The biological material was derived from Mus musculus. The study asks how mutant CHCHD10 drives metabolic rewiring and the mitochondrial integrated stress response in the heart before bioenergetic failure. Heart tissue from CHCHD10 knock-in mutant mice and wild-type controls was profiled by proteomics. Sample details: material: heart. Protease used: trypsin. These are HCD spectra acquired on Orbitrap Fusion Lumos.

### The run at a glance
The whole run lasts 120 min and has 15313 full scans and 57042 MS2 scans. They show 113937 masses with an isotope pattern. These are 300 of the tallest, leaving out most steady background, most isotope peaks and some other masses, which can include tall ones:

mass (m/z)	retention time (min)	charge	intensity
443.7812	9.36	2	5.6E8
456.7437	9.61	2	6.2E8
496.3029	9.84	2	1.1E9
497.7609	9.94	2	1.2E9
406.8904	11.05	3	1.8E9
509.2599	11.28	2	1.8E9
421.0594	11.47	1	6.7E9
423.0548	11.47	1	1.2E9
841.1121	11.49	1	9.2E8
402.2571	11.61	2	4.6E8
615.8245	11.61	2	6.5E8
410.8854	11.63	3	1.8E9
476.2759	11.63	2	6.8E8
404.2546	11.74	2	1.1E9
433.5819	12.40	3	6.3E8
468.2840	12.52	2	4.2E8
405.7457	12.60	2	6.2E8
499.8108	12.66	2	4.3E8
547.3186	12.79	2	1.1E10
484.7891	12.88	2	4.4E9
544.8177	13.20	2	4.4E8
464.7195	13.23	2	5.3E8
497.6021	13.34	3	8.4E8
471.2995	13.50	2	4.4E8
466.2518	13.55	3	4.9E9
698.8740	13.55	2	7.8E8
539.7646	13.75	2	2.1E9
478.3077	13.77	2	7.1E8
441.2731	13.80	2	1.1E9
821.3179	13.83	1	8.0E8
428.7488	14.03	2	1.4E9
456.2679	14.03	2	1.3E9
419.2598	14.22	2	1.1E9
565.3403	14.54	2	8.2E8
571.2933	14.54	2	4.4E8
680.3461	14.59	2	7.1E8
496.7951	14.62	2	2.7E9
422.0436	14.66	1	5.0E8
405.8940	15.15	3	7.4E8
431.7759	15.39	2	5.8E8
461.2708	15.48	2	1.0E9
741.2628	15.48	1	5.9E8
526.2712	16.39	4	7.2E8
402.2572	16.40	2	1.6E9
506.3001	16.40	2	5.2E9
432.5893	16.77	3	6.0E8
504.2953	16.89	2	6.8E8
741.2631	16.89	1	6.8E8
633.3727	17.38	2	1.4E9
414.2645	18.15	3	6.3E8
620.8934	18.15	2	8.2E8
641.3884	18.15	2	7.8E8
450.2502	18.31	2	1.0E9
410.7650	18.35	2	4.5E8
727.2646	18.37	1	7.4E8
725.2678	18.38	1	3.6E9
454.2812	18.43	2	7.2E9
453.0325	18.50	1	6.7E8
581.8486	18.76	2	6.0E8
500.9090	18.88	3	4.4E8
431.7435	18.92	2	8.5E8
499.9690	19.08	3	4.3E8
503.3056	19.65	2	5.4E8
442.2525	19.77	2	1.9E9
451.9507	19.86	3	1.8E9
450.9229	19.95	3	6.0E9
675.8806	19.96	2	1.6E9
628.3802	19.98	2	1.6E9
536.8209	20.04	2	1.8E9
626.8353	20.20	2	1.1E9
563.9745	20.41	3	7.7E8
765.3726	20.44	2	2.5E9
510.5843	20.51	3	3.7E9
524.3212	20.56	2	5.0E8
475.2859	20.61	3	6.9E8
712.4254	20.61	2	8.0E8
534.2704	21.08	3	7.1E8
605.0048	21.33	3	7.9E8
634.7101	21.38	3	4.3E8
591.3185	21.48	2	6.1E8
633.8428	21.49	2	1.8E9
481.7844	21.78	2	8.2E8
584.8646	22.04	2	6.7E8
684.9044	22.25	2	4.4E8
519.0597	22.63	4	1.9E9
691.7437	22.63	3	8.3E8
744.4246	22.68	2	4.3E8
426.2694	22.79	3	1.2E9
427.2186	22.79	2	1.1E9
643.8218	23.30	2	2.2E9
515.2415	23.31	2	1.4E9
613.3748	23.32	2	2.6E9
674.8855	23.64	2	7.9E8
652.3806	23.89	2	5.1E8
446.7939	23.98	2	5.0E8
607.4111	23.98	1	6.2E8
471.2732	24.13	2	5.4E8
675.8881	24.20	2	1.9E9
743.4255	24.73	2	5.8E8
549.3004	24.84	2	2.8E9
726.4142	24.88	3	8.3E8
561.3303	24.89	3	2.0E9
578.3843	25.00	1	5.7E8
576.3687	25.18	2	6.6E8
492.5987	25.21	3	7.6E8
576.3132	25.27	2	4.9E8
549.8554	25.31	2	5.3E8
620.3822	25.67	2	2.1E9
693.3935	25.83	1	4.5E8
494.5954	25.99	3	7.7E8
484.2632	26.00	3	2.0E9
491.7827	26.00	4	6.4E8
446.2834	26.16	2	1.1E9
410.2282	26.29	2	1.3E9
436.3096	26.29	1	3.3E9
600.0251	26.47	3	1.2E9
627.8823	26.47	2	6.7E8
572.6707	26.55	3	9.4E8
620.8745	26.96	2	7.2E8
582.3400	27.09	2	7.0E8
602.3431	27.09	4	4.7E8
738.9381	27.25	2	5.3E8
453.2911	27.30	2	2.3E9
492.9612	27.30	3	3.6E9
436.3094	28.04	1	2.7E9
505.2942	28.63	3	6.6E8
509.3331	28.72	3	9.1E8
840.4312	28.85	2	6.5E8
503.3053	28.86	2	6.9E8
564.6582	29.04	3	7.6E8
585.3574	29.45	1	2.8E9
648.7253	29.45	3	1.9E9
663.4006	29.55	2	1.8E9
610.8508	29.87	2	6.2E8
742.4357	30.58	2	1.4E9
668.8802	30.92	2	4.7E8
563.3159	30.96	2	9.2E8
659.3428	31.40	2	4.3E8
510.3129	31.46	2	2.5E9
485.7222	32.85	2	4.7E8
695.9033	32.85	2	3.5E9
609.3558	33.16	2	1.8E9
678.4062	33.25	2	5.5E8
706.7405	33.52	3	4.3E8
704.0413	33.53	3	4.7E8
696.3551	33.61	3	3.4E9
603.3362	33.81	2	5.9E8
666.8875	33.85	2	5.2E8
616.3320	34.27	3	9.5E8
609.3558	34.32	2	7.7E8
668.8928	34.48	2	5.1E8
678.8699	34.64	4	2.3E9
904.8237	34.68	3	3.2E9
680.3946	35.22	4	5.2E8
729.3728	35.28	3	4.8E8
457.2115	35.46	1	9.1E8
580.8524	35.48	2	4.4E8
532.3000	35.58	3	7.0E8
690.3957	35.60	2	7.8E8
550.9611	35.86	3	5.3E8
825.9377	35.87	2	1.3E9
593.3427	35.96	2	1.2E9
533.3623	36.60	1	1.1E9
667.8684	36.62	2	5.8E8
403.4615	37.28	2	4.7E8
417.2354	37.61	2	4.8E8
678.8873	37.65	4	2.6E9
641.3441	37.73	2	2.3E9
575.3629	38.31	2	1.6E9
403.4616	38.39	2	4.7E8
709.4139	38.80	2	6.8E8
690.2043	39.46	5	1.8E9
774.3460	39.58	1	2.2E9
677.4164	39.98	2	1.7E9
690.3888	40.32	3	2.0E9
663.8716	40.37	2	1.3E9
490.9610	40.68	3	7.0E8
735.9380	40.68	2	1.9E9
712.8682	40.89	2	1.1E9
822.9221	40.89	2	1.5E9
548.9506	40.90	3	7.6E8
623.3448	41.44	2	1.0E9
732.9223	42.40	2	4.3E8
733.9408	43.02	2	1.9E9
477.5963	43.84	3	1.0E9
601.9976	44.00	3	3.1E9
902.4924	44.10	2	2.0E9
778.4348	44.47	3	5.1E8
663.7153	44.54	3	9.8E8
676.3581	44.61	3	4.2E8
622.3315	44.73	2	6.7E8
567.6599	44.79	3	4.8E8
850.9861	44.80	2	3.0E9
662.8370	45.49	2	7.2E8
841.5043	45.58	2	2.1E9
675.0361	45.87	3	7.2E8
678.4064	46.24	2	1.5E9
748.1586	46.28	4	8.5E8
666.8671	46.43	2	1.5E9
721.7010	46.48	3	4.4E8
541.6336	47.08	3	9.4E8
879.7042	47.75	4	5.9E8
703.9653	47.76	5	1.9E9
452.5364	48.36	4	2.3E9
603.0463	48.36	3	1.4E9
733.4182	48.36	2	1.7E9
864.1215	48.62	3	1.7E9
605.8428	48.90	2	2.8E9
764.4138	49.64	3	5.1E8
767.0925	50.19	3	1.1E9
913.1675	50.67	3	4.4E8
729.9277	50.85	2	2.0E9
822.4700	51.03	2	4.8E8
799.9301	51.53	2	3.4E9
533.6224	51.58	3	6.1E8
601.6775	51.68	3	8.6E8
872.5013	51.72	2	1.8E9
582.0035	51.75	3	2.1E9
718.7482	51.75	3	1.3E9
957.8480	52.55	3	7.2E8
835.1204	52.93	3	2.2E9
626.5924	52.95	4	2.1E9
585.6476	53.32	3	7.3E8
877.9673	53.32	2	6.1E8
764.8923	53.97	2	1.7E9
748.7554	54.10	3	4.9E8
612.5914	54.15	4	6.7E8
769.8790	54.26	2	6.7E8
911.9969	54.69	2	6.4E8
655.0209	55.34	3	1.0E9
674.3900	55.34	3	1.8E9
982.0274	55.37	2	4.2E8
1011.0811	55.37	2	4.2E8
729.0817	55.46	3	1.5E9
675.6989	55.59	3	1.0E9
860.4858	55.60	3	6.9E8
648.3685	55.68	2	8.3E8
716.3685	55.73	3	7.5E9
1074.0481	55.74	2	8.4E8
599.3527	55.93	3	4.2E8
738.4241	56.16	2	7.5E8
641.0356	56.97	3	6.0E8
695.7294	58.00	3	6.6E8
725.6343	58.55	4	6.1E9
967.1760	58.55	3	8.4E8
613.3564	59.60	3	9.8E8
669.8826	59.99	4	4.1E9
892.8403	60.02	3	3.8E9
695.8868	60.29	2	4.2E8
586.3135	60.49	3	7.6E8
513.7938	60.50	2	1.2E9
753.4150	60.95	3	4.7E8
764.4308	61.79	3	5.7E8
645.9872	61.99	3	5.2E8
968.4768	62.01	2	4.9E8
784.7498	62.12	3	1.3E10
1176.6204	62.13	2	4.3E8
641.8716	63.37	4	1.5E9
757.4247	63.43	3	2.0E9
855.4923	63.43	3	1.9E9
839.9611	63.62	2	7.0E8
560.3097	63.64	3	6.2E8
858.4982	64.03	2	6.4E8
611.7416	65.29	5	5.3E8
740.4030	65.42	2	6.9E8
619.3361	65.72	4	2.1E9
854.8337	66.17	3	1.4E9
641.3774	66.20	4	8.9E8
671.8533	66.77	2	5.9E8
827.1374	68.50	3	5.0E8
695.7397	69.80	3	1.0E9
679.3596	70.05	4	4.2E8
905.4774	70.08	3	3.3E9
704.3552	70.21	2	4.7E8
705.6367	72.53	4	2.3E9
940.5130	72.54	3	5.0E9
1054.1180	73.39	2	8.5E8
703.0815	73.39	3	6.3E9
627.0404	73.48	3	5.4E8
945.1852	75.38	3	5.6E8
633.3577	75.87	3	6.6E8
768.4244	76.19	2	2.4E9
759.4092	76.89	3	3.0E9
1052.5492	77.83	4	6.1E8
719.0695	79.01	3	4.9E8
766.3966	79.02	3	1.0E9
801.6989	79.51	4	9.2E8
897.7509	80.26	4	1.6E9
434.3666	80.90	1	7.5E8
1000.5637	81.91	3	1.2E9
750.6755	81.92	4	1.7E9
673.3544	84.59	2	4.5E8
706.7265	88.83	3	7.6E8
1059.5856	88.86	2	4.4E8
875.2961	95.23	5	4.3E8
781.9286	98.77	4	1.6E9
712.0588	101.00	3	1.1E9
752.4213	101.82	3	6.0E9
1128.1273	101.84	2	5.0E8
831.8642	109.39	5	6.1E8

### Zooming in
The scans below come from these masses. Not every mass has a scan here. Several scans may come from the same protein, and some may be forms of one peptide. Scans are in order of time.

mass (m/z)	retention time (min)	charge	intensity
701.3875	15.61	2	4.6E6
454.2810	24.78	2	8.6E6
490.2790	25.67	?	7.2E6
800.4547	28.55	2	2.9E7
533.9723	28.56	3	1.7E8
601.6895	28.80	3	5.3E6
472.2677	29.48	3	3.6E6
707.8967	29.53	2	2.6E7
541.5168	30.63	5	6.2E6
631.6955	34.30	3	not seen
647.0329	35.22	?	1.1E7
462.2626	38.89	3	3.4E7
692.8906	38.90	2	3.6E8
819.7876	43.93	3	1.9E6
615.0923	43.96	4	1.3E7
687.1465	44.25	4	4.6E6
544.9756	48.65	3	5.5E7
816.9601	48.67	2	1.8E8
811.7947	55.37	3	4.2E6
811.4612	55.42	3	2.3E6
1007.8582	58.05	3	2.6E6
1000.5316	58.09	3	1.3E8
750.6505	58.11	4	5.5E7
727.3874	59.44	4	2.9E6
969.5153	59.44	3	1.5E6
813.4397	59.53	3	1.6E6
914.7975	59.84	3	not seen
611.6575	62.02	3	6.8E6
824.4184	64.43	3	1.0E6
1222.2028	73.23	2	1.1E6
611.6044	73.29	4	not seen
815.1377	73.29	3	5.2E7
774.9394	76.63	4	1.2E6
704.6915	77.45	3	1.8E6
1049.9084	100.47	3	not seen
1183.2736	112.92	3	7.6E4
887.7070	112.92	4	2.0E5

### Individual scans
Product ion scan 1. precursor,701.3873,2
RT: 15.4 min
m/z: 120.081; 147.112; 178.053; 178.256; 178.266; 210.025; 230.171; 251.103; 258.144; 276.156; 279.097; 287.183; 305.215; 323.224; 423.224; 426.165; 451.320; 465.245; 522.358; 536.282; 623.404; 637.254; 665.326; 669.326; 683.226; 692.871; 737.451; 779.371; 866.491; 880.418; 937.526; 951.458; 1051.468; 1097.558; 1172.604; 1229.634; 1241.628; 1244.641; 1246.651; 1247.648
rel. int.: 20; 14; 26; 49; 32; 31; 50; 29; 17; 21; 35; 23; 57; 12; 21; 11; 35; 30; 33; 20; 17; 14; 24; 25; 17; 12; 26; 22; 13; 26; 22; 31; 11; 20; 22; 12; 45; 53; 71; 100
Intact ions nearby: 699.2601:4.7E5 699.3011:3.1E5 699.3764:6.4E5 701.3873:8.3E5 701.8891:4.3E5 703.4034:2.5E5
Fragment ions:
305.215,cleaved tag
451.320,y1
522.358,y2
951.458,b6
465.245,b1
737.451,y4
880.418,b5
665.326,b3
779.371,b4
937.526,y6
536.282,b2
623.404,y3
866.491,y5
692.871,parent-NH3++
Call: (tmtpro)-C(cam)AENTAK(tmtpro) 0.99
From: Acetyl-CoA acetyltransferase, mitochondrial (Acat1, Q8QZT1)

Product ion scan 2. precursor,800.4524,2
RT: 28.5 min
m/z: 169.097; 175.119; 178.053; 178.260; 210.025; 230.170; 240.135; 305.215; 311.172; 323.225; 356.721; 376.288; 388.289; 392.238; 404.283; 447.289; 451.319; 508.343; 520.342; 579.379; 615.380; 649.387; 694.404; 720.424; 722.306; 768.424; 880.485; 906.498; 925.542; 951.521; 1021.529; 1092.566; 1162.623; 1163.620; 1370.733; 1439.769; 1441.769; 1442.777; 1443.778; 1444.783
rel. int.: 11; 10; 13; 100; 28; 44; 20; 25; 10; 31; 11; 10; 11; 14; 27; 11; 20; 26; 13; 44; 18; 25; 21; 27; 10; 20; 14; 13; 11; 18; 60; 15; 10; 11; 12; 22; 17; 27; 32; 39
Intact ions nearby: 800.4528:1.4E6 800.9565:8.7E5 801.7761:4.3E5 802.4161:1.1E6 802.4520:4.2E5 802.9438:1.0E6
Fragment ions:
1021.529,b6
579.379,y3
720.424,b4
508.343,y2
649.387,b3
305.215,cleaved tag
694.404,y4
451.319,y1
951.521,y6
1092.566,b7
880.485,y5
906.498,b5
520.342,b2
Call: SK(tmtpro)EAWDAGK(tmtpro) 0.99
From: Acetyl-CoA acetyltransferase, mitochondrial (Acat1, Q8QZT1)

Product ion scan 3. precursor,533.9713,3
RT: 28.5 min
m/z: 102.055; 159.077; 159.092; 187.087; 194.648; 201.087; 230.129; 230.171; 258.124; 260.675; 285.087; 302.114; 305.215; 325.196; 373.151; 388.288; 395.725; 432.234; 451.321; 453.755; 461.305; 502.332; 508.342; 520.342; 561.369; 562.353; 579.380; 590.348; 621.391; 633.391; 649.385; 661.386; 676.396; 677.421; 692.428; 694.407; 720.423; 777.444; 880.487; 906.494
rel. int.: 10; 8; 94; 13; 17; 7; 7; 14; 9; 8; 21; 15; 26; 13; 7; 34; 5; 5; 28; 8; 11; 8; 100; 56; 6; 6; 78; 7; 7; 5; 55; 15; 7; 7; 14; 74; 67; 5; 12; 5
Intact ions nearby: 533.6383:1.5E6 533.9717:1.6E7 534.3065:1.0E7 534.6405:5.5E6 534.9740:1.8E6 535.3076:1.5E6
The same neutral mass as scan 2, at another charge and at about the same time. The peaks in common include scan 2's b3, b4, b5, y1, y2, y3, y4 and y5.
Fragment ions:
508.342,y2
159.092,W immonium
579.380,y3
694.407,y4
720.423,b4
520.342,b2
649.385,b3
451.321,y1
305.215,cleaved tag
302.114,internal WD
692.428,a4
325.196,b3++
880.487,y5
102.055,E immonium
258.124,internal AW
260.675,b2++
502.332,b2-H2O
453.755,b5++
373.151,internal AWD
621.391,a3
201.087,internal EA
230.129,internal AW-CO
676.396,y4-H2O
562.353,y3-NH3
561.369,y3-H2O
633.391,internal K(tmtpro)EA
906.494,b5
432.234,y5-NH3++
Call: SK(tmtpro)EAWDAGK(tmtpro) 0.99
From: Acetyl-CoA acetyltransferase, mitochondrial (Acat1, Q8QZT1)

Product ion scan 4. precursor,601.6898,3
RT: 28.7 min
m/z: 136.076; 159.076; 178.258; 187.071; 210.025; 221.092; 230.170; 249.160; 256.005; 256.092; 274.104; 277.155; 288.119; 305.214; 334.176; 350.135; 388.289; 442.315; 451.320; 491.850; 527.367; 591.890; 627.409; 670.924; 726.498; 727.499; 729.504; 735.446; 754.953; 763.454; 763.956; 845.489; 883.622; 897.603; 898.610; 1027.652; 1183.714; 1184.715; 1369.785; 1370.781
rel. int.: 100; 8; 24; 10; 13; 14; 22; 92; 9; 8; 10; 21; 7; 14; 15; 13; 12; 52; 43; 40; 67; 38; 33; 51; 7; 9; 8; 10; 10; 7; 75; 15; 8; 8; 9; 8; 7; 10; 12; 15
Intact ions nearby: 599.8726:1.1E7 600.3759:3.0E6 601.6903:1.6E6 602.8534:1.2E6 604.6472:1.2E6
Fragment ions:
136.076,Y immonium
249.160,a2
763.956,y9++
527.367,y4++
442.315,y2++
670.924,y7++
451.320,y1
491.850,y3++
591.890,y5++
627.409,y6++
277.155,b2
334.176,b3
845.489,y10++
305.214,cleaved tag
221.092,internal YG
350.135,internal YGE
735.446,y8++
754.953,y9-H2O++
187.071,internal GE
274.104,internal GES
883.622,y2
256.092,internal GES-H2O
159.076,internal SA
288.119,internal ESA
Call: IYGESAEAVK(tmtpro)K(tmtpro) 0.99
From: RNA-binding protein FXR1 (Fxr1, Q61584)

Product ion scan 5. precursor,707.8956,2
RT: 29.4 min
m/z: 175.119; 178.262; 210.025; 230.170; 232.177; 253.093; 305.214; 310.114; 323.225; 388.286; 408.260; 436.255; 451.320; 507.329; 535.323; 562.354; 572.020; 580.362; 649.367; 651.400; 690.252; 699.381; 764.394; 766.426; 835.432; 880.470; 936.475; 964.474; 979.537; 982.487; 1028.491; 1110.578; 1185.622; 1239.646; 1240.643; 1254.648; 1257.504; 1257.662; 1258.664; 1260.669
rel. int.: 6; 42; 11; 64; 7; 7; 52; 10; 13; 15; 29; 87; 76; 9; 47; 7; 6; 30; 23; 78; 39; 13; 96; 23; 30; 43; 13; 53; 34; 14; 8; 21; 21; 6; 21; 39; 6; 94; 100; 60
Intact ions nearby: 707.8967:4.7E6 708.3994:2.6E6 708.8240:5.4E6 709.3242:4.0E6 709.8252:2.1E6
Fragment ions:
764.394,b4
436.255,b1
651.400,y3
451.320,y1
964.474,b6
305.214,cleaved tag
535.323,b2
880.470,y5
979.537,y6
835.432,b5
580.362,y2
408.260,a1
649.367,b3
766.426,y4
936.475,a6
699.381,parent-NH3++
507.329,a2
562.354,y2-H2O
Call: (tmtpro)-MVNDAEK(tmtpro) 0.99
From: Endoplasmic reticulum chaperone BiP (Hspa5, P20029)

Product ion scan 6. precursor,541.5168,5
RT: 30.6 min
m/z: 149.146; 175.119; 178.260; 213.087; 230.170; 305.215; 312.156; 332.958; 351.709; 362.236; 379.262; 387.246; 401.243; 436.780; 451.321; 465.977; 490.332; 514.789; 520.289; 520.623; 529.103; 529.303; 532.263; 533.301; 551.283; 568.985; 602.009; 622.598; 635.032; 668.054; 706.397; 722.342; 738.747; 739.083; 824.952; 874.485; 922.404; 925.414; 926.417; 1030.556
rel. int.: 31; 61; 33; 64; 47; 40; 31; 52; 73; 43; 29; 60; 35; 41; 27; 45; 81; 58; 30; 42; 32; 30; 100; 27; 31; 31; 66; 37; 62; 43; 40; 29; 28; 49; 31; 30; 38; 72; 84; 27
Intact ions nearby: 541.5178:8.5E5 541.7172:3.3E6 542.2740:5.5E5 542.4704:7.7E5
Fragment ions:
490.332,b2
351.709,b4++
602.009,y9+++
635.032,y10+++
175.119,y1
514.789,y5++
739.083,y13+++ M+1
668.054,y11+++
706.397,y12+++
305.215,cleaved tag
401.243,b5++
312.156,internal PDV
568.985,y8+++
738.747,y13+++
Call: GK(tmtpro)PDVVVK(tmtpro)EDEEYK(tmtpro)R 0.99
From: Acetyl-CoA acetyltransferase, mitochondrial (Acat1, Q8QZT1)

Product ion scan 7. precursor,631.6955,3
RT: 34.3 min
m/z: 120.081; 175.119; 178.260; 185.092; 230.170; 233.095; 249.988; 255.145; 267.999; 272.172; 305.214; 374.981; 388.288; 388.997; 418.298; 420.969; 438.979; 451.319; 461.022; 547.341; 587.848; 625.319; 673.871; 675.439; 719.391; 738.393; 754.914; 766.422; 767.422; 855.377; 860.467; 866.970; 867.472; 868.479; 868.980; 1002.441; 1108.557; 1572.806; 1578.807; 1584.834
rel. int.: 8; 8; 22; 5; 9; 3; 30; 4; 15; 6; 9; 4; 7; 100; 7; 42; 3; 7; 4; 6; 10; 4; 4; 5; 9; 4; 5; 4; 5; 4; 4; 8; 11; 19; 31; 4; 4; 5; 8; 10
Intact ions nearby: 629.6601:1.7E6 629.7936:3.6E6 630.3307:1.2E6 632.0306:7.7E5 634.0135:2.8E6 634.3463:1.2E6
Fragment ions:
587.848,y7++
305.214,cleaved tag
719.391,b4
175.119,y1
418.298,b1
272.172,y2
547.341,b2
754.914,b8++
738.393,y10++
255.145,y2-NH3
673.871,y9++
Call: (tmtpro)-IEGDNENK(tmtpro)LPR 0.90
From: RNA-binding protein FXR1 (Fxr1, Q61584)

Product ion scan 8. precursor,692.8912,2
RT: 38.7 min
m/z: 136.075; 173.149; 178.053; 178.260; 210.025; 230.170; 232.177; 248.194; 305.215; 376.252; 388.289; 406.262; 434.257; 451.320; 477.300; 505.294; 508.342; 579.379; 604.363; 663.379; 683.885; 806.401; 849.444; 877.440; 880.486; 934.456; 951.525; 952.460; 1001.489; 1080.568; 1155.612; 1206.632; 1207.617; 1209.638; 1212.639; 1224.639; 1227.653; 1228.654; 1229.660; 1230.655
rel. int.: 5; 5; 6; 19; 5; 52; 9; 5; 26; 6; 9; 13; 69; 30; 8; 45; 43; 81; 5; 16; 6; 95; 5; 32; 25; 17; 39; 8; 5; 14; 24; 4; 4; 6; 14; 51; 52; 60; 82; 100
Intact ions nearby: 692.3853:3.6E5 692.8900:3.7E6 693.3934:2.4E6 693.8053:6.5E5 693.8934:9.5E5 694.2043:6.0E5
Against scan 2, the neutral mass is about 215.12 Da lighter. The peaks in common include that scan's y1, y2, y3, y5 and y6. Shifted by that mass: that scan's b3 to 434.257 (b1 here), b4 to 505.294 (b2 here), b6 to 806.401 (b4 here), b7 to 877.440 (b5 here).
Fragment ions:
806.401,b4
579.379,y3
434.257,b1
505.294,b2
508.342,y2
951.525,y6
877.440,b5
451.320,y1
305.215,cleaved tag
880.486,y5
934.456,b6
663.379,a3
406.262,a1
477.300,a2
683.885,parent-H2O++
849.444,a5
Call: (tmtpro)-EAWDAGK(tmtpro) 0.98
From: Acetyl-CoA acetyltransferase, mitochondrial (Acat1, Q8QZT1)

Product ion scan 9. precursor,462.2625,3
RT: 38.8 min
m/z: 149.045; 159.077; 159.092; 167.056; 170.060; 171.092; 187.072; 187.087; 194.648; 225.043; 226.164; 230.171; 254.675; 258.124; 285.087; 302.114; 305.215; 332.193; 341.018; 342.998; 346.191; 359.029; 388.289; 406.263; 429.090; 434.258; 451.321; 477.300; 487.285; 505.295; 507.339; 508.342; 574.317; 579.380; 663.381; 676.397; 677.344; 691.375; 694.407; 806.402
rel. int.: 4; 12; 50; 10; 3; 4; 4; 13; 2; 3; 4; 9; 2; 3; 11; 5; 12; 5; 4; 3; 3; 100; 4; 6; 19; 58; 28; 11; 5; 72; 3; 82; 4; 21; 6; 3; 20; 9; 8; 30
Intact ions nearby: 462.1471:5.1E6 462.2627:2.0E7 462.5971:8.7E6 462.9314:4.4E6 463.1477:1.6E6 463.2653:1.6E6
The same neutral mass as scan 8, at another charge and at about the same time. Shared peaks include that scan's b1, b2, b4, y1, y2 and y3.
Fragment ions:
508.342,y2
505.295,b2
434.258,b1
159.092,W immonium
806.402,b4
451.321,y1
579.380,y3
305.215,cleaved tag
159.077,internal DA-CO
477.300,a2
691.375,b3
694.407,y4
406.263,a1
663.381,a3
302.114,internal WD
487.285,b2-H2O
226.164,y1++
187.072,internal DA
258.124,internal AW
676.397,y4-H2O
254.675,y2++
Call: (tmtpro)-EAWDAGK(tmtpro) 0.99
From: Acetyl-CoA acetyltransferase, mitochondrial (Acat1, Q8QZT1)

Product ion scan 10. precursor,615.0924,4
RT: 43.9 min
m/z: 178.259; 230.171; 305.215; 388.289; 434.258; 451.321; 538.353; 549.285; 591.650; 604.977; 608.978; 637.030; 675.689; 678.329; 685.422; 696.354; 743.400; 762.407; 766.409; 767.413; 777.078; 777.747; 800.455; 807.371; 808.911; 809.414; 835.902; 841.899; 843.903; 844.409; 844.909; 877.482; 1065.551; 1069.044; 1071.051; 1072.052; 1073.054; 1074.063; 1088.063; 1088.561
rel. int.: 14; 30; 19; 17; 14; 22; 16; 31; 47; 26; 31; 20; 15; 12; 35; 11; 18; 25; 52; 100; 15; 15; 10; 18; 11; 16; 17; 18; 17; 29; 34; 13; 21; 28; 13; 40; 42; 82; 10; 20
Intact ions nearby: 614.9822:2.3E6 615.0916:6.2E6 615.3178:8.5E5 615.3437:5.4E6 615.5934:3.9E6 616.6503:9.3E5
Fragment ions:
591.650,b9+++
685.422,y3
549.285,b2
451.321,y1
637.030,y10+++
305.215,cleaved tag
807.371,b4
538.353,y2
434.258,b1
678.329,b3
800.455,y4
Call: (tmtpro)-EDEEYK(tmtpro)RVDFSK(tmtpro) 0.99
From: Acetyl-CoA acetyltransferase, mitochondrial (Acat1, Q8QZT1)

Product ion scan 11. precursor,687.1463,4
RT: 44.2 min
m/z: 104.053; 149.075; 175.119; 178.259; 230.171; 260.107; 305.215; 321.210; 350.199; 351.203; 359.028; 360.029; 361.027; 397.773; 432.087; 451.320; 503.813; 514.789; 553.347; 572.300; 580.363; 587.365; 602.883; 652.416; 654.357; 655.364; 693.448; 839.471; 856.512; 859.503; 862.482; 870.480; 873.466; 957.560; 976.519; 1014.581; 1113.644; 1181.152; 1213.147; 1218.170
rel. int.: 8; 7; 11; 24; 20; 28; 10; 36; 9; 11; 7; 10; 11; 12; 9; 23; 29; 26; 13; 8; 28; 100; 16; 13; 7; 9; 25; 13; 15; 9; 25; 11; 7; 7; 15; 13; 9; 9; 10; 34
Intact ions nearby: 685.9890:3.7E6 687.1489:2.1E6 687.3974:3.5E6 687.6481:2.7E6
Fragment ions:
503.813,b4++
514.789,y5++
602.883,b6++
976.519,y13++
652.416,b7++
553.347,b5++
397.773,b2++
175.119,y1
870.480,y11++
305.215,cleaved tag
859.503,b10++
572.300,y6++
Call: (tmtpro)-GK(tmtpro)PDVVVK(ac)EDEEYK(tmtpro)R 0.85
From: Acetyl-CoA acetyltransferase, mitochondrial (Acat1, Q8QZT1)

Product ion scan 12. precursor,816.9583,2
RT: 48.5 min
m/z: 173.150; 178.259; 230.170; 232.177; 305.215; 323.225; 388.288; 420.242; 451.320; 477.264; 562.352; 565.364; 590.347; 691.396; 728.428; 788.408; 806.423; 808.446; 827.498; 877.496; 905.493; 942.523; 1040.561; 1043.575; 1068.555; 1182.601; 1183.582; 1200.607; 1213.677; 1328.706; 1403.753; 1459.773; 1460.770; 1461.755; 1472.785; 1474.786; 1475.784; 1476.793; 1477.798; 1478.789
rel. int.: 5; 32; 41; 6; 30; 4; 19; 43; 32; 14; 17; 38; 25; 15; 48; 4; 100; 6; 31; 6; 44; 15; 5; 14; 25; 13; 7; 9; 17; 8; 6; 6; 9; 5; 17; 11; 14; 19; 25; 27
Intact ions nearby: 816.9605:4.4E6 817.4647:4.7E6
Fragment ions:
806.423,b5
728.428,y3
905.493,b6
420.242,b1
565.364,y2
451.320,y1
827.498,y4
305.215,cleaved tag
590.347,b3
1068.555,b7
562.352,a3
1213.677,y8
942.523,y5
691.396,b4
1043.575,y6
477.264,b2
1182.601,b8
877.496,a6
808.446,parent-NH3++
1040.561,a7
788.408,b5-H2O
Call: (tmtpro)-DGLTDVYNK(tmtpro) 0.99
From: Acetyl-CoA acetyltransferase, mitochondrial (Acat1, Q8QZT1)

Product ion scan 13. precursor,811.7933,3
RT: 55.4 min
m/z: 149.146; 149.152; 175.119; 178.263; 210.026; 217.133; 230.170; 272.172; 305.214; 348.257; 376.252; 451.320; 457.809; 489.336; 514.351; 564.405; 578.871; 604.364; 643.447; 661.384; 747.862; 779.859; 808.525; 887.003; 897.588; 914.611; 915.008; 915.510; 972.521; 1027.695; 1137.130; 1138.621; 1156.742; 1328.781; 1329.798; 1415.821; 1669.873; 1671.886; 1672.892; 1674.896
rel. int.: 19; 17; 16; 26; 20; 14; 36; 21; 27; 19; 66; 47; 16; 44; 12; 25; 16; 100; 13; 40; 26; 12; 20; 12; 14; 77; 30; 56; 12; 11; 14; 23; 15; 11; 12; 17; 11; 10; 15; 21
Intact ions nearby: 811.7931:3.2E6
Fragment ions:
604.364,b3
914.611,y5
376.252,b1
915.510,y15++ M+1
489.336,b2
661.384,b4
915.008,y15++
305.214,cleaved tag
272.172,y2
348.257,a1
1415.821,y10
175.119,y1
457.809,y5++
578.871,y7++
1156.742,y7
897.588,y5-NH3
643.447,internal IPK(tmtpro)
972.521,y16++
514.351,y6++
1027.695,y6
1328.781,y9
Call: (tmtpro)-AIN(deam)GPTSASGDEIPK(tmtpro)LPR with an M+1 precursor 0.90
From: RNA-binding protein FXR1 (Fxr1, Q61584)

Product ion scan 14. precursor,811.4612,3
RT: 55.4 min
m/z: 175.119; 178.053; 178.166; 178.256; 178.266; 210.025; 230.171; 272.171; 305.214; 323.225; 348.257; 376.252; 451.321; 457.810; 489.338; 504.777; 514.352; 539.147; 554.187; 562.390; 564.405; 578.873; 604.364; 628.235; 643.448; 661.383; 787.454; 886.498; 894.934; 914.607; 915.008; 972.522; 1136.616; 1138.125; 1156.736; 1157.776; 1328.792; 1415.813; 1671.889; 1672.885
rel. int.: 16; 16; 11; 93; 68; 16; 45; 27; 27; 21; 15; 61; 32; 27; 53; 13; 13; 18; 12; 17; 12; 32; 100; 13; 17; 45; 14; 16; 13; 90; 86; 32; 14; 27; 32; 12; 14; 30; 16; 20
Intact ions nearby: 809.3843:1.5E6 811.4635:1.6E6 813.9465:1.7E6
Fragment ions:
604.364,b3
914.607,y5
915.008,y15++
376.252,b1
489.338,b2
661.383,b4
972.522,y16++
578.873,y7++
1156.736,y7
1415.813,y10
457.810,y5++
272.171,y2
305.214,cleaved tag
643.448,internal IPK(tmtpro)
175.119,y1
886.498,y14++
348.257,a1
1328.792,y9
787.454,y12++
514.352,y6++
Call: (tmtpro)-AIN(deam)GPTSASGDEIPK(tmtpro)LPR 0.99
From: RNA-binding protein FXR1 (Fxr1, Q61584)

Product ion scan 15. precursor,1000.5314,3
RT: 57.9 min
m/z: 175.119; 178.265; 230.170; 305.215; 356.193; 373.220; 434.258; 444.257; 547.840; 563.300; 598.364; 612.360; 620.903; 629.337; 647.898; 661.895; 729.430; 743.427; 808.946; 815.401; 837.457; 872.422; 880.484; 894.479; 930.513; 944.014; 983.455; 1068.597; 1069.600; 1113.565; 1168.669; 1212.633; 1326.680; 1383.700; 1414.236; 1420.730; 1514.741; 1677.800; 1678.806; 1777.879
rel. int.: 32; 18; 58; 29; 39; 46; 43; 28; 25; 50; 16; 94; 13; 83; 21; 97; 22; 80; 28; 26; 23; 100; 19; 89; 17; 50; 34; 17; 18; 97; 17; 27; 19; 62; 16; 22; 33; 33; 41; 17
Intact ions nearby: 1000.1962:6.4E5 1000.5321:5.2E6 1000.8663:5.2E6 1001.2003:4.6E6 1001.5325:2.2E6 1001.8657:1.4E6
Fragment ions:
872.422,y9
1113.565,y11
661.895,b6++
612.360,b5++
894.479,b10++
629.337,y6
743.427,b7++
1383.700,y14
563.300,b2
944.014,b11++
373.220,y3
434.258,b1
1678.806,y16 M+1
356.193,y3-NH3
983.455,y10-NH3
1677.800,y16
1514.741,y15
175.119,y1
305.215,cleaved tag
444.257,y4
808.946,b8++
1212.633,y12
815.401,y8
547.840,b4++
837.457,b9++
1326.680,y13
Call: (tmtpro)-EEVK(tmtpro)EVYMGNVIQGGEGQAPTR 0.99
From: Acetyl-CoA acetyltransferase, mitochondrial (Acat1, Q8QZT1)

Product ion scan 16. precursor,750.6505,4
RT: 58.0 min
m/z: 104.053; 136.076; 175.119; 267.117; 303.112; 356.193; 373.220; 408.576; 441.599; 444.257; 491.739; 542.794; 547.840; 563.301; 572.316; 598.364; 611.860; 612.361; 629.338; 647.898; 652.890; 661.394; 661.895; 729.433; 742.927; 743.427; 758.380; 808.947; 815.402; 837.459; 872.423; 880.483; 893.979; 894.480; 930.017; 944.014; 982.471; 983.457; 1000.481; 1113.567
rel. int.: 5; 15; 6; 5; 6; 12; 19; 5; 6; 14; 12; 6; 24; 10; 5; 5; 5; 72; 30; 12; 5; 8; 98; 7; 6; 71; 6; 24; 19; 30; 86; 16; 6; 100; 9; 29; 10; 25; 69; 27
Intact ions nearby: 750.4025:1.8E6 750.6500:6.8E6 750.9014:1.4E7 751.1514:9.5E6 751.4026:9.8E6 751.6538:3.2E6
The same neutral mass as scan 15, in a different charge state and at about the same time. Shared peaks include scan 15's b11++, y1, y3, y4, y6, y8, y9 and y11.
Fragment ions:
894.480,b10++
661.895,b6++
872.423,y9
612.361,b5++
743.427,b7++
1000.481,y10
629.338,y6
837.459,b9++
944.014,b11++
1113.567,y11
983.457,y10-NH3
547.840,b4++
808.947,b8++
815.402,y8
373.220,y3
136.076,Y immonium
444.257,y4
491.739,y10-H2O++
356.193,y3-NH3
563.301,b2
982.471,y10-H2O
175.119,y1
303.112,internal MGN
758.380,y7
104.053,M immonium
652.890,b6-H2O++
572.316,y5
Call: (tmtpro)-EEVK(tmtpro)EVYMGNVIQGGEGQAPTR 0.99
From: Acetyl-CoA acetyltransferase, mitochondrial (Acat1, Q8QZT1)

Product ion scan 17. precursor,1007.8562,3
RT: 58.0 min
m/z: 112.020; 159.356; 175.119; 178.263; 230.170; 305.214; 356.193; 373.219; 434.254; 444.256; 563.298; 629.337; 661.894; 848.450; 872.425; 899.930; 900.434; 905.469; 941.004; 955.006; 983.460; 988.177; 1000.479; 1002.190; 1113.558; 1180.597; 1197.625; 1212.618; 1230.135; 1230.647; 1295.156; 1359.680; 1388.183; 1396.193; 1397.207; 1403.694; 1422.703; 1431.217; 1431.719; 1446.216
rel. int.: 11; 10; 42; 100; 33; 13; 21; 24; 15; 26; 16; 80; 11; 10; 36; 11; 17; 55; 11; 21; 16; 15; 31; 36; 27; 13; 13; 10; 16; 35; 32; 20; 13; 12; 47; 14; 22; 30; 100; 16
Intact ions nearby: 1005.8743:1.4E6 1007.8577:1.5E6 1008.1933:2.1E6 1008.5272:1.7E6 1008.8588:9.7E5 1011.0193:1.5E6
Fragment ions: -
Call: no reliable match

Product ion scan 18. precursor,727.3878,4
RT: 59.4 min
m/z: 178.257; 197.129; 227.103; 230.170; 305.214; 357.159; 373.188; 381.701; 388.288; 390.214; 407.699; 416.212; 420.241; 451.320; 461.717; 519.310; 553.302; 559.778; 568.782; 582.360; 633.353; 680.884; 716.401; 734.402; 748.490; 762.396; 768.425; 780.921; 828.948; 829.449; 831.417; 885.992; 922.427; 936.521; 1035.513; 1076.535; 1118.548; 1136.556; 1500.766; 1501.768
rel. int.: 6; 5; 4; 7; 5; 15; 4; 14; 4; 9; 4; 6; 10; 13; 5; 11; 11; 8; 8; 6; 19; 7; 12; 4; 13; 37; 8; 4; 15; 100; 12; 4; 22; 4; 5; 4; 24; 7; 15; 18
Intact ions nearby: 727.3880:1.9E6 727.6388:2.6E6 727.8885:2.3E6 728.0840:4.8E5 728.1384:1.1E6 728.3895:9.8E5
Fragment ions:
829.449,y9++
762.396,b4
1118.548,b7-H2O
922.427,b5
633.353,b3
451.320,y1
716.401,y7++
553.302,y9+++
519.310,b2
420.241,b1
768.425,y4
680.884,y6++
1136.556,b7
582.360,y2
305.214,cleaved tag
1035.513,b6
227.103,internal PE
885.992,y10++
780.921,y8++
936.521,y11++
734.402,a4
Call: (tmtpro)-DVNEC(cam)LTIPEAC(cam)K(tmtpro)GEMK(tmtpro) 0.99
From: EGF-containing fibulin-like extracellular matrix protein 2 (Efemp2, Q9WVJ9)

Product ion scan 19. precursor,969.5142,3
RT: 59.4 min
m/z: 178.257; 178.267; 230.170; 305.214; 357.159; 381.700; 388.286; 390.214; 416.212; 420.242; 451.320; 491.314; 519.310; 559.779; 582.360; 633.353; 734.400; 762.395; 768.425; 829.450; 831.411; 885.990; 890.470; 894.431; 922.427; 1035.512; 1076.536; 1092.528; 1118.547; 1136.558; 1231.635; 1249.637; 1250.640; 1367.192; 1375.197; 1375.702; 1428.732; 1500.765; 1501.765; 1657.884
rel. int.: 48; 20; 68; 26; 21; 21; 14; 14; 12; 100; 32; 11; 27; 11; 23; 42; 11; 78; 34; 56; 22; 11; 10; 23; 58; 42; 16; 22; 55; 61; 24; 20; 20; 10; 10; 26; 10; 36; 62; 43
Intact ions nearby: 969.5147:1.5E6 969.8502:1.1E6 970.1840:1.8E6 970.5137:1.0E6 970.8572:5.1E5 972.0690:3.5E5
Same neutral mass as scan 18, at another charge and at about the same time. Shared peaks include scan 18's b5, b6, b7, y1, y2, y4, y9++ and y10++.
Fragment ions:
420.242,b1
762.395,b4
1136.558,b7
922.427,b5
829.450,y9++
1118.547,b7-H2O
1657.884,y9
633.353,b3
1035.512,b6
768.425,y4
451.320,y1
519.310,b2
305.214,cleaved tag
1231.635,b8-H2O
582.360,y2
894.431,a5
1250.640,b8 M+1
1249.637,b8
491.314,a2
885.990,y10++
734.400,a4
890.470,internal PEAC(cam)K(tmtpro)
Call: (tmtpro)-DVNEC(cam)LTIPEAC(cam)K(tmtpro)GEMK(tmtpro) 0.99
From: EGF-containing fibulin-like extracellular matrix protein 2 (Efemp2, Q9WVJ9)

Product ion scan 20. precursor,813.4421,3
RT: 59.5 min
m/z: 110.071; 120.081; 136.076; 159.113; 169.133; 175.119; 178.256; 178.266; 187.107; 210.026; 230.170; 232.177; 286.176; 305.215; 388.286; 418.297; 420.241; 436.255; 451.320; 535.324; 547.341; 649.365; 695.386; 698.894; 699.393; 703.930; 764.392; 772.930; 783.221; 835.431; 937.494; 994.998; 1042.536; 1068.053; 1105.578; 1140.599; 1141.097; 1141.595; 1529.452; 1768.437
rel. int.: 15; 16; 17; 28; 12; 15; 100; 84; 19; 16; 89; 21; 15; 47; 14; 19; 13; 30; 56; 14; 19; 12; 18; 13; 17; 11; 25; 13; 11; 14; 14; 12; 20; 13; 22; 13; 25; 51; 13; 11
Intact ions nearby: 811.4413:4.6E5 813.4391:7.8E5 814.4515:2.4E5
Relative to scan 5, this peptide measures about 1023.53 Da heavier. Shared peaks include that scan's b1, b2, b3, b4, b5 and y1.
Fragment ions:
451.320,y1
305.215,cleaved tag
436.255,b1
764.392,b4
1042.536,y6
695.386,y3
699.393,b7++ M+1
120.081,F immonium
835.431,b5
535.324,b2
698.894,b7++
649.365,b3
Call: (tmtpro)-MVNDAEK(tmtpro)FAEEDK(tmtpro) 0.99
From: Endoplasmic reticulum chaperone BiP (Hspa5, P20029)

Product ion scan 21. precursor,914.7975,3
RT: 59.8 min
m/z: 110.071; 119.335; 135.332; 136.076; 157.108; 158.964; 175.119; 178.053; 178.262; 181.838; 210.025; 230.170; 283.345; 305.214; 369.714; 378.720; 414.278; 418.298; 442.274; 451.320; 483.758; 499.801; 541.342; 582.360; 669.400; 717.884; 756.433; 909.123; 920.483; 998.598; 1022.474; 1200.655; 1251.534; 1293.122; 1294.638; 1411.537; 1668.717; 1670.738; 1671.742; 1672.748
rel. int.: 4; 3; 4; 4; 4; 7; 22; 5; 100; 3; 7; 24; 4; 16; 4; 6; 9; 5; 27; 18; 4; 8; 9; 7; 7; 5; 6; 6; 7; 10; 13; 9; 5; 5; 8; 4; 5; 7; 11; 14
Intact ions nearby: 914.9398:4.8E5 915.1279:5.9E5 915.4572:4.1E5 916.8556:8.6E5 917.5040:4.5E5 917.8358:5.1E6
Fragment ions:
442.274,b1
175.119,y1
305.214,cleaved tag
998.598,y5
414.278,a1
541.342,b2
1200.655,y7
499.801,y5++
669.400,b3
756.433,b4
909.123,parent-NH3+++
378.720,b4++
717.884,y9++
369.714,b4-H2O++
157.108,y1-H2O
110.071,H immonium
136.076,Y immonium
Call: (tmtpro)-HVQSMYEEAYSDYLK(tmtpro)DR 0.99
From: Tetraspanin-2 (Tspan2, Q922J6)

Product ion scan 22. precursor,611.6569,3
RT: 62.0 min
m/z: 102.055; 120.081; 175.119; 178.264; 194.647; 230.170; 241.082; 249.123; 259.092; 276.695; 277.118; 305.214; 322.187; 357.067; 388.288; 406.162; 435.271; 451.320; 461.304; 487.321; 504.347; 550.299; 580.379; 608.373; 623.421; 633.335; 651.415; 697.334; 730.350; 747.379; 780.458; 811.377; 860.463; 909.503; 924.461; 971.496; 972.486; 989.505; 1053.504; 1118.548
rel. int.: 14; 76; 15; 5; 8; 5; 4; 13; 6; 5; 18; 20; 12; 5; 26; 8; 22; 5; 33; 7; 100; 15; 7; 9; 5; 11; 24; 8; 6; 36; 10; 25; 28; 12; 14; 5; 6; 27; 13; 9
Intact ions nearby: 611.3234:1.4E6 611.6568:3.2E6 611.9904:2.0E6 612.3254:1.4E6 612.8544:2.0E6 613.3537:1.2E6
Fragment ions:
504.347,b2
120.081,F immonium
747.379,b10-H2O++
860.463,y7-CH4SO
989.505,y8-CH4SO
811.377,y6
651.415,b3
435.271,y3
305.214,cleaved tag
277.118,internal FE
550.299,y4
175.119,y1
924.461,y7
102.055,E immonium
1053.504,y8
249.123,internal FE-CO
909.503,b5
322.187,y2
633.335,b8-H2O++
780.458,b4
1118.548,y9-CH4SO
697.334,y5
406.162,internal FEE
487.321,b2-NH3
580.379,internal K(tmtpro)F
259.092,internal EE
623.421,a3
241.082,internal EE-H2O
Call: AK(tmtpro)FEELNM(ox)DLFR 0.99
From: Endoplasmic reticulum chaperone BiP (Hspa5, P20029)

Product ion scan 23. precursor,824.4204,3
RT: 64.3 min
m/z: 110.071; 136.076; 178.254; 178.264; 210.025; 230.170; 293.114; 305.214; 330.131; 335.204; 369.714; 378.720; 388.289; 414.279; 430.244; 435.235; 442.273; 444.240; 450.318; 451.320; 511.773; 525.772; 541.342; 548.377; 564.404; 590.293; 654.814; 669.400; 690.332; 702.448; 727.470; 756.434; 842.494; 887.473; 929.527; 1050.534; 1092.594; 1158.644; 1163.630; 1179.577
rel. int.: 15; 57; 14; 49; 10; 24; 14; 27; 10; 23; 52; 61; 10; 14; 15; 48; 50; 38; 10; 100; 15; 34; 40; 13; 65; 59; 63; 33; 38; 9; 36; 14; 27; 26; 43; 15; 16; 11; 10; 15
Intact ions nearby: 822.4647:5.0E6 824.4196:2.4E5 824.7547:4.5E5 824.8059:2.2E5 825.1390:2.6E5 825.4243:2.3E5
Relative to scan 21, this peptide measures about 271.13 Da lighter. Recurring here: that scan's b1, b2, b3, b4 and b4++. Shifted by that mass: that scan's y5 to 727.470 (y3 here), y7 to 929.527 (y5 here).
Fragment ions:
451.320,y1
564.404,y2
654.814,b8++
378.720,b4++
590.293,b7++
136.076,Y immonium
369.714,b4-H2O++
442.273,b1
435.235,b5-H2O++
929.527,y5
541.342,b2
444.240,b5++
690.332,b9++
727.470,y3
525.772,b6++
669.400,b3
842.494,y4
305.214,cleaved tag
887.473,b5
335.204,b3++
1092.594,y6
1050.534,b6
1179.577,b7
110.071,H immonium
756.434,b4
293.114,internal YE
414.279,a1
330.131,internal EEA
1163.630,y7
Call: (tmtpro)-HVQSMYEEAYSDYLK(tmtpro) 0.99
From: Tetraspanin-2 (Tspan2, Q922J6)

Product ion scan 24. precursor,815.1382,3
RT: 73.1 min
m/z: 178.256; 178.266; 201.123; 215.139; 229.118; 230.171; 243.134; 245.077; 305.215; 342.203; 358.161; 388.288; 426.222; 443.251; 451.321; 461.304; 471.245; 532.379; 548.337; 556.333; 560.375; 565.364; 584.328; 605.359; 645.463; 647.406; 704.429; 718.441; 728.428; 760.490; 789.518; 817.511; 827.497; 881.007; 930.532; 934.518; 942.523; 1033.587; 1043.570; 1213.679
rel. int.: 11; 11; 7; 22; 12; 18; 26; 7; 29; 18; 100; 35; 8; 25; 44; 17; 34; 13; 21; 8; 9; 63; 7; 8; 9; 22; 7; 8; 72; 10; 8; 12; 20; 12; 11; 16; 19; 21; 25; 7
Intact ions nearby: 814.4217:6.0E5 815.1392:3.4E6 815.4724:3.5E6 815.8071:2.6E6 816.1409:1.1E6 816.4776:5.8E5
Compared with scan 12, the neutral mass is about 810.49 Da heavier. Shared peaks include that scan's y1, y2, y3, y4, y5, y6 and y8.
Fragment ions:
358.161,b3
728.428,y3
565.364,y2
451.321,y1
471.245,b4
305.215,cleaved tag
243.134,b2
443.251,a4
1043.570,y6
215.139,a2
647.406,internal VK(tmtpro)D
548.337,y2-NH3
827.497,y4
942.523,y5
342.203,internal DLI
532.379,internal VK(tmtpro)
229.118,internal DL
881.007,y10++
760.490,internal IVK(tmtpro)D
645.463,internal IVK(tmtpro)
605.359,internal K(tmtpro)DG
556.333,a5
718.441,internal K(tmtpro)DGL
704.429,internal VK(tmtpro)DG
245.077,internal ED
584.328,b5
201.123,internal DL-CO
1213.679,y8
Call: LEDLIVK(tmtpro)DGLTDVYNK(tmtpro) 0.99
From: Acetyl-CoA acetyltransferase, mitochondrial (Acat1, Q8QZT1)

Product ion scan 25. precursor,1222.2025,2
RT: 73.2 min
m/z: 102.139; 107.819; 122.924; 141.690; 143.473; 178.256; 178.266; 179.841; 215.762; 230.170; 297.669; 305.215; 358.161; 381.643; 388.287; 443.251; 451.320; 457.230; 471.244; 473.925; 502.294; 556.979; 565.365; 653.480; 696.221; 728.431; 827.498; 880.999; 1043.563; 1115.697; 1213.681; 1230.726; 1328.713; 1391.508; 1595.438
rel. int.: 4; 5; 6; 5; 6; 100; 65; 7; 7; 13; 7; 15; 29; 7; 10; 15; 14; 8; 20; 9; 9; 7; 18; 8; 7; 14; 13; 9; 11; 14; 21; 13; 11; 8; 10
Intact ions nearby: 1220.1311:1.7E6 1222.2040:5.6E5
The same neutral mass as scan 24, in a different charge state and at about the same time. The peaks in common include scan 24's b4, y1, y2, y3, y4, y6, y8 and y10++.
Fragment ions:
358.161,b3
1213.681,y8
471.244,b4
565.365,y2
305.215,cleaved tag
443.251,a4
728.431,y3
451.320,y1
1115.697,b7
1230.726,b8
827.498,y4
1328.713,y9
1043.563,y6
880.999,y10++
Call: LEDLIVK(tmtpro)DGLTDVYNK(tmtpro) 0.99
From: Acetyl-CoA acetyltransferase, mitochondrial (Acat1, Q8QZT1)

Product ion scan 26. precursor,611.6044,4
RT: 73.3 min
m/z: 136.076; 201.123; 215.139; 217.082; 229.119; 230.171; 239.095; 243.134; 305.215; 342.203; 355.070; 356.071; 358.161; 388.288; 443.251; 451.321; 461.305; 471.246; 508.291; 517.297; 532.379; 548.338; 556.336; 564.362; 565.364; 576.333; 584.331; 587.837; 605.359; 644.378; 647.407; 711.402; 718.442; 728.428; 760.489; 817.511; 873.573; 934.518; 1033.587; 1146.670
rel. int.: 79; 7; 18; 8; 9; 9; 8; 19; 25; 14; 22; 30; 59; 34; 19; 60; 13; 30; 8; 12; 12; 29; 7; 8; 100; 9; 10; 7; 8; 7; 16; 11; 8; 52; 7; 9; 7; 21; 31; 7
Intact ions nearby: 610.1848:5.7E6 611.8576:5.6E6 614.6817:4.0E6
Same neutral mass as scan 25, in a different charge state and at about the same time. Shared peaks include scan 25's b3, b4, y1, y2 and y3.
Fragment ions:
565.364,y2
136.076,Y immonium
451.321,y1
358.161,b3
728.428,y3
471.246,b4
548.338,y2-NH3
305.215,cleaved tag
243.134,b2
443.251,a4
215.139,a2
647.407,internal VK(tmtpro)D
342.203,internal DLI
532.379,internal VK(tmtpro)
711.402,y3-NH3
584.331,b5
229.119,internal DL
718.442,internal K(tmtpro)DGL
217.082,internal TD
605.359,internal K(tmtpro)DG
644.378,b9++
760.489,internal IVK(tmtpro)D
556.336,a5
201.123,internal DL-CO
Call: LEDLIVK(tmtpro)DGLTDVYNK(tmtpro) 0.99
From: Acetyl-CoA acetyltransferase, mitochondrial (Acat1, Q8QZT1)

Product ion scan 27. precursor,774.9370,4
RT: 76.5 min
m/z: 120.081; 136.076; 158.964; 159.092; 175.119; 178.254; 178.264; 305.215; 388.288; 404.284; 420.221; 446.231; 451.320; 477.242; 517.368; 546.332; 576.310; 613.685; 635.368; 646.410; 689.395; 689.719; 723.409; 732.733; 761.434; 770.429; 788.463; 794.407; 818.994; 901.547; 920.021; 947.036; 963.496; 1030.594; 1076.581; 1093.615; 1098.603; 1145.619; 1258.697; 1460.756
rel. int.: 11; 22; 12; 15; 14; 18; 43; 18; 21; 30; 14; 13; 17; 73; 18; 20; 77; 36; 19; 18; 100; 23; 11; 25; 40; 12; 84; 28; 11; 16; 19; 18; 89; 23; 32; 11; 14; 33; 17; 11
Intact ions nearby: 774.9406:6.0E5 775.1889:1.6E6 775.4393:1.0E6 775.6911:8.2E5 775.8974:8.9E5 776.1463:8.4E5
Fragment ions:
689.395,y7
788.463,y8
576.310,y6
477.242,y5
613.685,b11+++
1145.619,y11
732.733,b14+++
689.719,b13+++
1030.594,y10
546.332,b9+++
635.368,internal K(tmtpro)SD
920.021,b11++
947.036,y15++
305.215,cleaved tag
1258.697,y12
901.547,y9
1098.603,b14++
420.221,y4
175.119,y1
770.429,b15+++
818.994,b9++
1460.756,y14
Call: VLEDSDLK(tmtpro)K(tmtpro)SDIDEIVLVGGSTR 0.99
From: Endoplasmic reticulum chaperone BiP (Hspa5, P20029)

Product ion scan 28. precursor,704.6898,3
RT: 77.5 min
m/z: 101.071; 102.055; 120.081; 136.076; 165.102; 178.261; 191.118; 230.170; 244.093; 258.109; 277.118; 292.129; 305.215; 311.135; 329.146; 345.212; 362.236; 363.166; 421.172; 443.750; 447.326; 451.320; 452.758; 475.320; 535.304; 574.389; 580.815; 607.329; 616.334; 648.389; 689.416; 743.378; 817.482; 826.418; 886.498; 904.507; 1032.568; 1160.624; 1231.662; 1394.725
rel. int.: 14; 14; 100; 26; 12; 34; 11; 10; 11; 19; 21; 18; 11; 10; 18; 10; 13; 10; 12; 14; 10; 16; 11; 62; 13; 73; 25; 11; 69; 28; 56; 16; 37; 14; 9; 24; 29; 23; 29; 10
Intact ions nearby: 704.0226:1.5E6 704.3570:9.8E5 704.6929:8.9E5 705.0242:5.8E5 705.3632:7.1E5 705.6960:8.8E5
Fragment ions: -
Call: no reliable match

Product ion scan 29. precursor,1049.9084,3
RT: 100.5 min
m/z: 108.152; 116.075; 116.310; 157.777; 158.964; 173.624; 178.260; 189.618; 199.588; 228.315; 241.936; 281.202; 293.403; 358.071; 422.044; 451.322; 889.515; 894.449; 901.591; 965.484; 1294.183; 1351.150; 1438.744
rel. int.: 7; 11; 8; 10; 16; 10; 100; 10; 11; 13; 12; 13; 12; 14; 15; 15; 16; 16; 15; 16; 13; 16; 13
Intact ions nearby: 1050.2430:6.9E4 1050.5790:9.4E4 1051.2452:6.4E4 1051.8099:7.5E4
Fragment ions: -
Call: no peptide assigned

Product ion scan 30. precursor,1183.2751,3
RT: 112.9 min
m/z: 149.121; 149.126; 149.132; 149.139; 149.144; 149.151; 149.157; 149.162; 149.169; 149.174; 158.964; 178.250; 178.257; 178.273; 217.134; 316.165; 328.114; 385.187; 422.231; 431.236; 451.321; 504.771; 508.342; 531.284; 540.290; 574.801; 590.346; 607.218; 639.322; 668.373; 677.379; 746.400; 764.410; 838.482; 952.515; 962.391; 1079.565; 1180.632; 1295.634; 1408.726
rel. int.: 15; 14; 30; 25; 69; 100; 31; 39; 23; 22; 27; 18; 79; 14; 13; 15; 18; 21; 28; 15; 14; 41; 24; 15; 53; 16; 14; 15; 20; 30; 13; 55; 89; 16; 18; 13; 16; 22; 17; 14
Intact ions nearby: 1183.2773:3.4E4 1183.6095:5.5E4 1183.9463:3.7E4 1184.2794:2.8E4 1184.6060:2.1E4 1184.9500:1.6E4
Fragment ions:
764.410,b5
746.400,b5-H2O
668.373,y3
508.342,y2
1180.632,y8
328.114,internal PDD
952.515,y6
1295.634,b10
1079.565,b8
838.482,y5
316.165,internal PFA
590.346,b3
451.321,y1
1408.726,b11
677.379,b4
Call: (tmtpro)-VADSSPFASELLIPDDC(cam)FVLDNGLC(cam)GK(tmtpro) 0.90
From: Macrophage-capping protein (Capg, Q99LB4)

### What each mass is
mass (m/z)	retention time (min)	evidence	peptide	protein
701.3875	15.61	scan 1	(tmtpro)-C(cam)AENTAK(tmtpro)	Acat1
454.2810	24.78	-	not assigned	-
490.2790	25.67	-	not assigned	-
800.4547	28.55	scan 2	SK(tmtpro)EAWDAGK(tmtpro)	Acat1
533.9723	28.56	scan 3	SK(tmtpro)EAWDAGK(tmtpro)	Acat1
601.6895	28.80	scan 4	IYGESAEAVK(tmtpro)K(tmtpro)	Fxr1
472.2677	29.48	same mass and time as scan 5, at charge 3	(tmtpro)-MVNDAEK(tmtpro)	Hspa5
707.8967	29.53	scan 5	(tmtpro)-MVNDAEK(tmtpro)	Hspa5
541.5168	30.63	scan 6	GK(tmtpro)PDVVVK(tmtpro)EDEEYK(tmtpro)R	Acat1
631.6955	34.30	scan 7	(tmtpro)-IEGDNENK(tmtpro)LPR	Fxr1
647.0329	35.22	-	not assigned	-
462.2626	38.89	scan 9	(tmtpro)-EAWDAGK(tmtpro)	Acat1
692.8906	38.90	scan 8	(tmtpro)-EAWDAGK(tmtpro)	Acat1
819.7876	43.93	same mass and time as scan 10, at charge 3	(tmtpro)-EDEEYK(tmtpro)RVDFSK(tmtpro)	Acat1
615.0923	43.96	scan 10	(tmtpro)-EDEEYK(tmtpro)RVDFSK(tmtpro)	Acat1
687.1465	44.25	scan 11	(tmtpro)-GK(tmtpro)PDVVVK(ac)EDEEYK(tmtpro)R	Acat1
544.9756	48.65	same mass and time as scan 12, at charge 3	(tmtpro)-DGLTDVYNK(tmtpro)	Acat1
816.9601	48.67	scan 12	(tmtpro)-DGLTDVYNK(tmtpro)	Acat1
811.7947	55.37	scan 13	(tmtpro)-AIN(deam)GPTSASGDEIPK(tmtpro)LPR with an M+1 precursor	Fxr1
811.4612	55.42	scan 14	(tmtpro)-AIN(deam)GPTSASGDEIPK(tmtpro)LPR	Fxr1
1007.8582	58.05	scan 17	not assigned	-
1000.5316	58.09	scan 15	(tmtpro)-EEVK(tmtpro)EVYMGNVIQGGEGQAPTR	Acat1
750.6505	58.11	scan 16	(tmtpro)-EEVK(tmtpro)EVYMGNVIQGGEGQAPTR	Acat1
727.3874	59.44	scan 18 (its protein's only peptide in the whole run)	(tmtpro)-DVNEC(cam)LTIPEAC(cam)K(tmtpro)GEMK(tmtpro)	Efemp2 (rests on one peptide)
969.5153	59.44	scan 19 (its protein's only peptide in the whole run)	(tmtpro)-DVNEC(cam)LTIPEAC(cam)K(tmtpro)GEMK(tmtpro)	Efemp2 (rests on one peptide)
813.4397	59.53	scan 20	(tmtpro)-MVNDAEK(tmtpro)FAEEDK(tmtpro)	Hspa5
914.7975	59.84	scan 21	(tmtpro)-HVQSMYEEAYSDYLK(tmtpro)DR	Tspan2
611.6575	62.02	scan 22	AK(tmtpro)FEELNM(ox)DLFR	Hspa5
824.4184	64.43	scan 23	(tmtpro)-HVQSMYEEAYSDYLK(tmtpro)	Tspan2
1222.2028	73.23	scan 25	LEDLIVK(tmtpro)DGLTDVYNK(tmtpro)	Acat1
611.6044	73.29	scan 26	LEDLIVK(tmtpro)DGLTDVYNK(tmtpro)	Acat1
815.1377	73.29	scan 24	LEDLIVK(tmtpro)DGLTDVYNK(tmtpro)	Acat1
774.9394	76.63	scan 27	VLEDSDLK(tmtpro)K(tmtpro)SDIDEIVLVGGSTR	Hspa5
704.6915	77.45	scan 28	not assigned	-
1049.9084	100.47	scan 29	not assigned	-
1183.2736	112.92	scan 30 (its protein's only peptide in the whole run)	(tmtpro)-VADSSPFASELLIPDDC(cam)FVLDNGLC(cam)GK(tmtpro)	Capg (rests on one peptide)
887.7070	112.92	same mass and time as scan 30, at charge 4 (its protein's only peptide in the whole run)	(tmtpro)-VADSSPFASELLIPDDC(cam)FVLDNGLC(cam)GK(tmtpro)	Capg (rests on one peptide)

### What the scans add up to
- Scans 1, 2, 3, 6, 8, 9, 10, 11, 12, 15, 16, 24, 25 and 26: 8 peptides of Acetyl-CoA acetyltransferase, mitochondrial (Acat1, Q8QZT1). These scans cover residues 81-102, 172-187, 193-199, 219-227 and 241-260 of its 424 residues.
- Scans 4, 7, 13 and 14: 3 peptides of RNA-binding protein FXR1 (Fxr1, Q61584). These scans cover residues 264-274, 318-328 and 635-652 of its 677 residues.
- Scans 5, 20, 22 and 27: 4 peptides of Endoplasmic reticulum chaperone BiP (Hspa5, P20029). These scans cover residues 326-337, 346-368 and 542-554 of its 655 residues.
- Scans 21 and 23: 2 peptides of Tetraspanin-2 (Tspan2, Q922J6). These scans cover residues 119-135 of its 221 residues.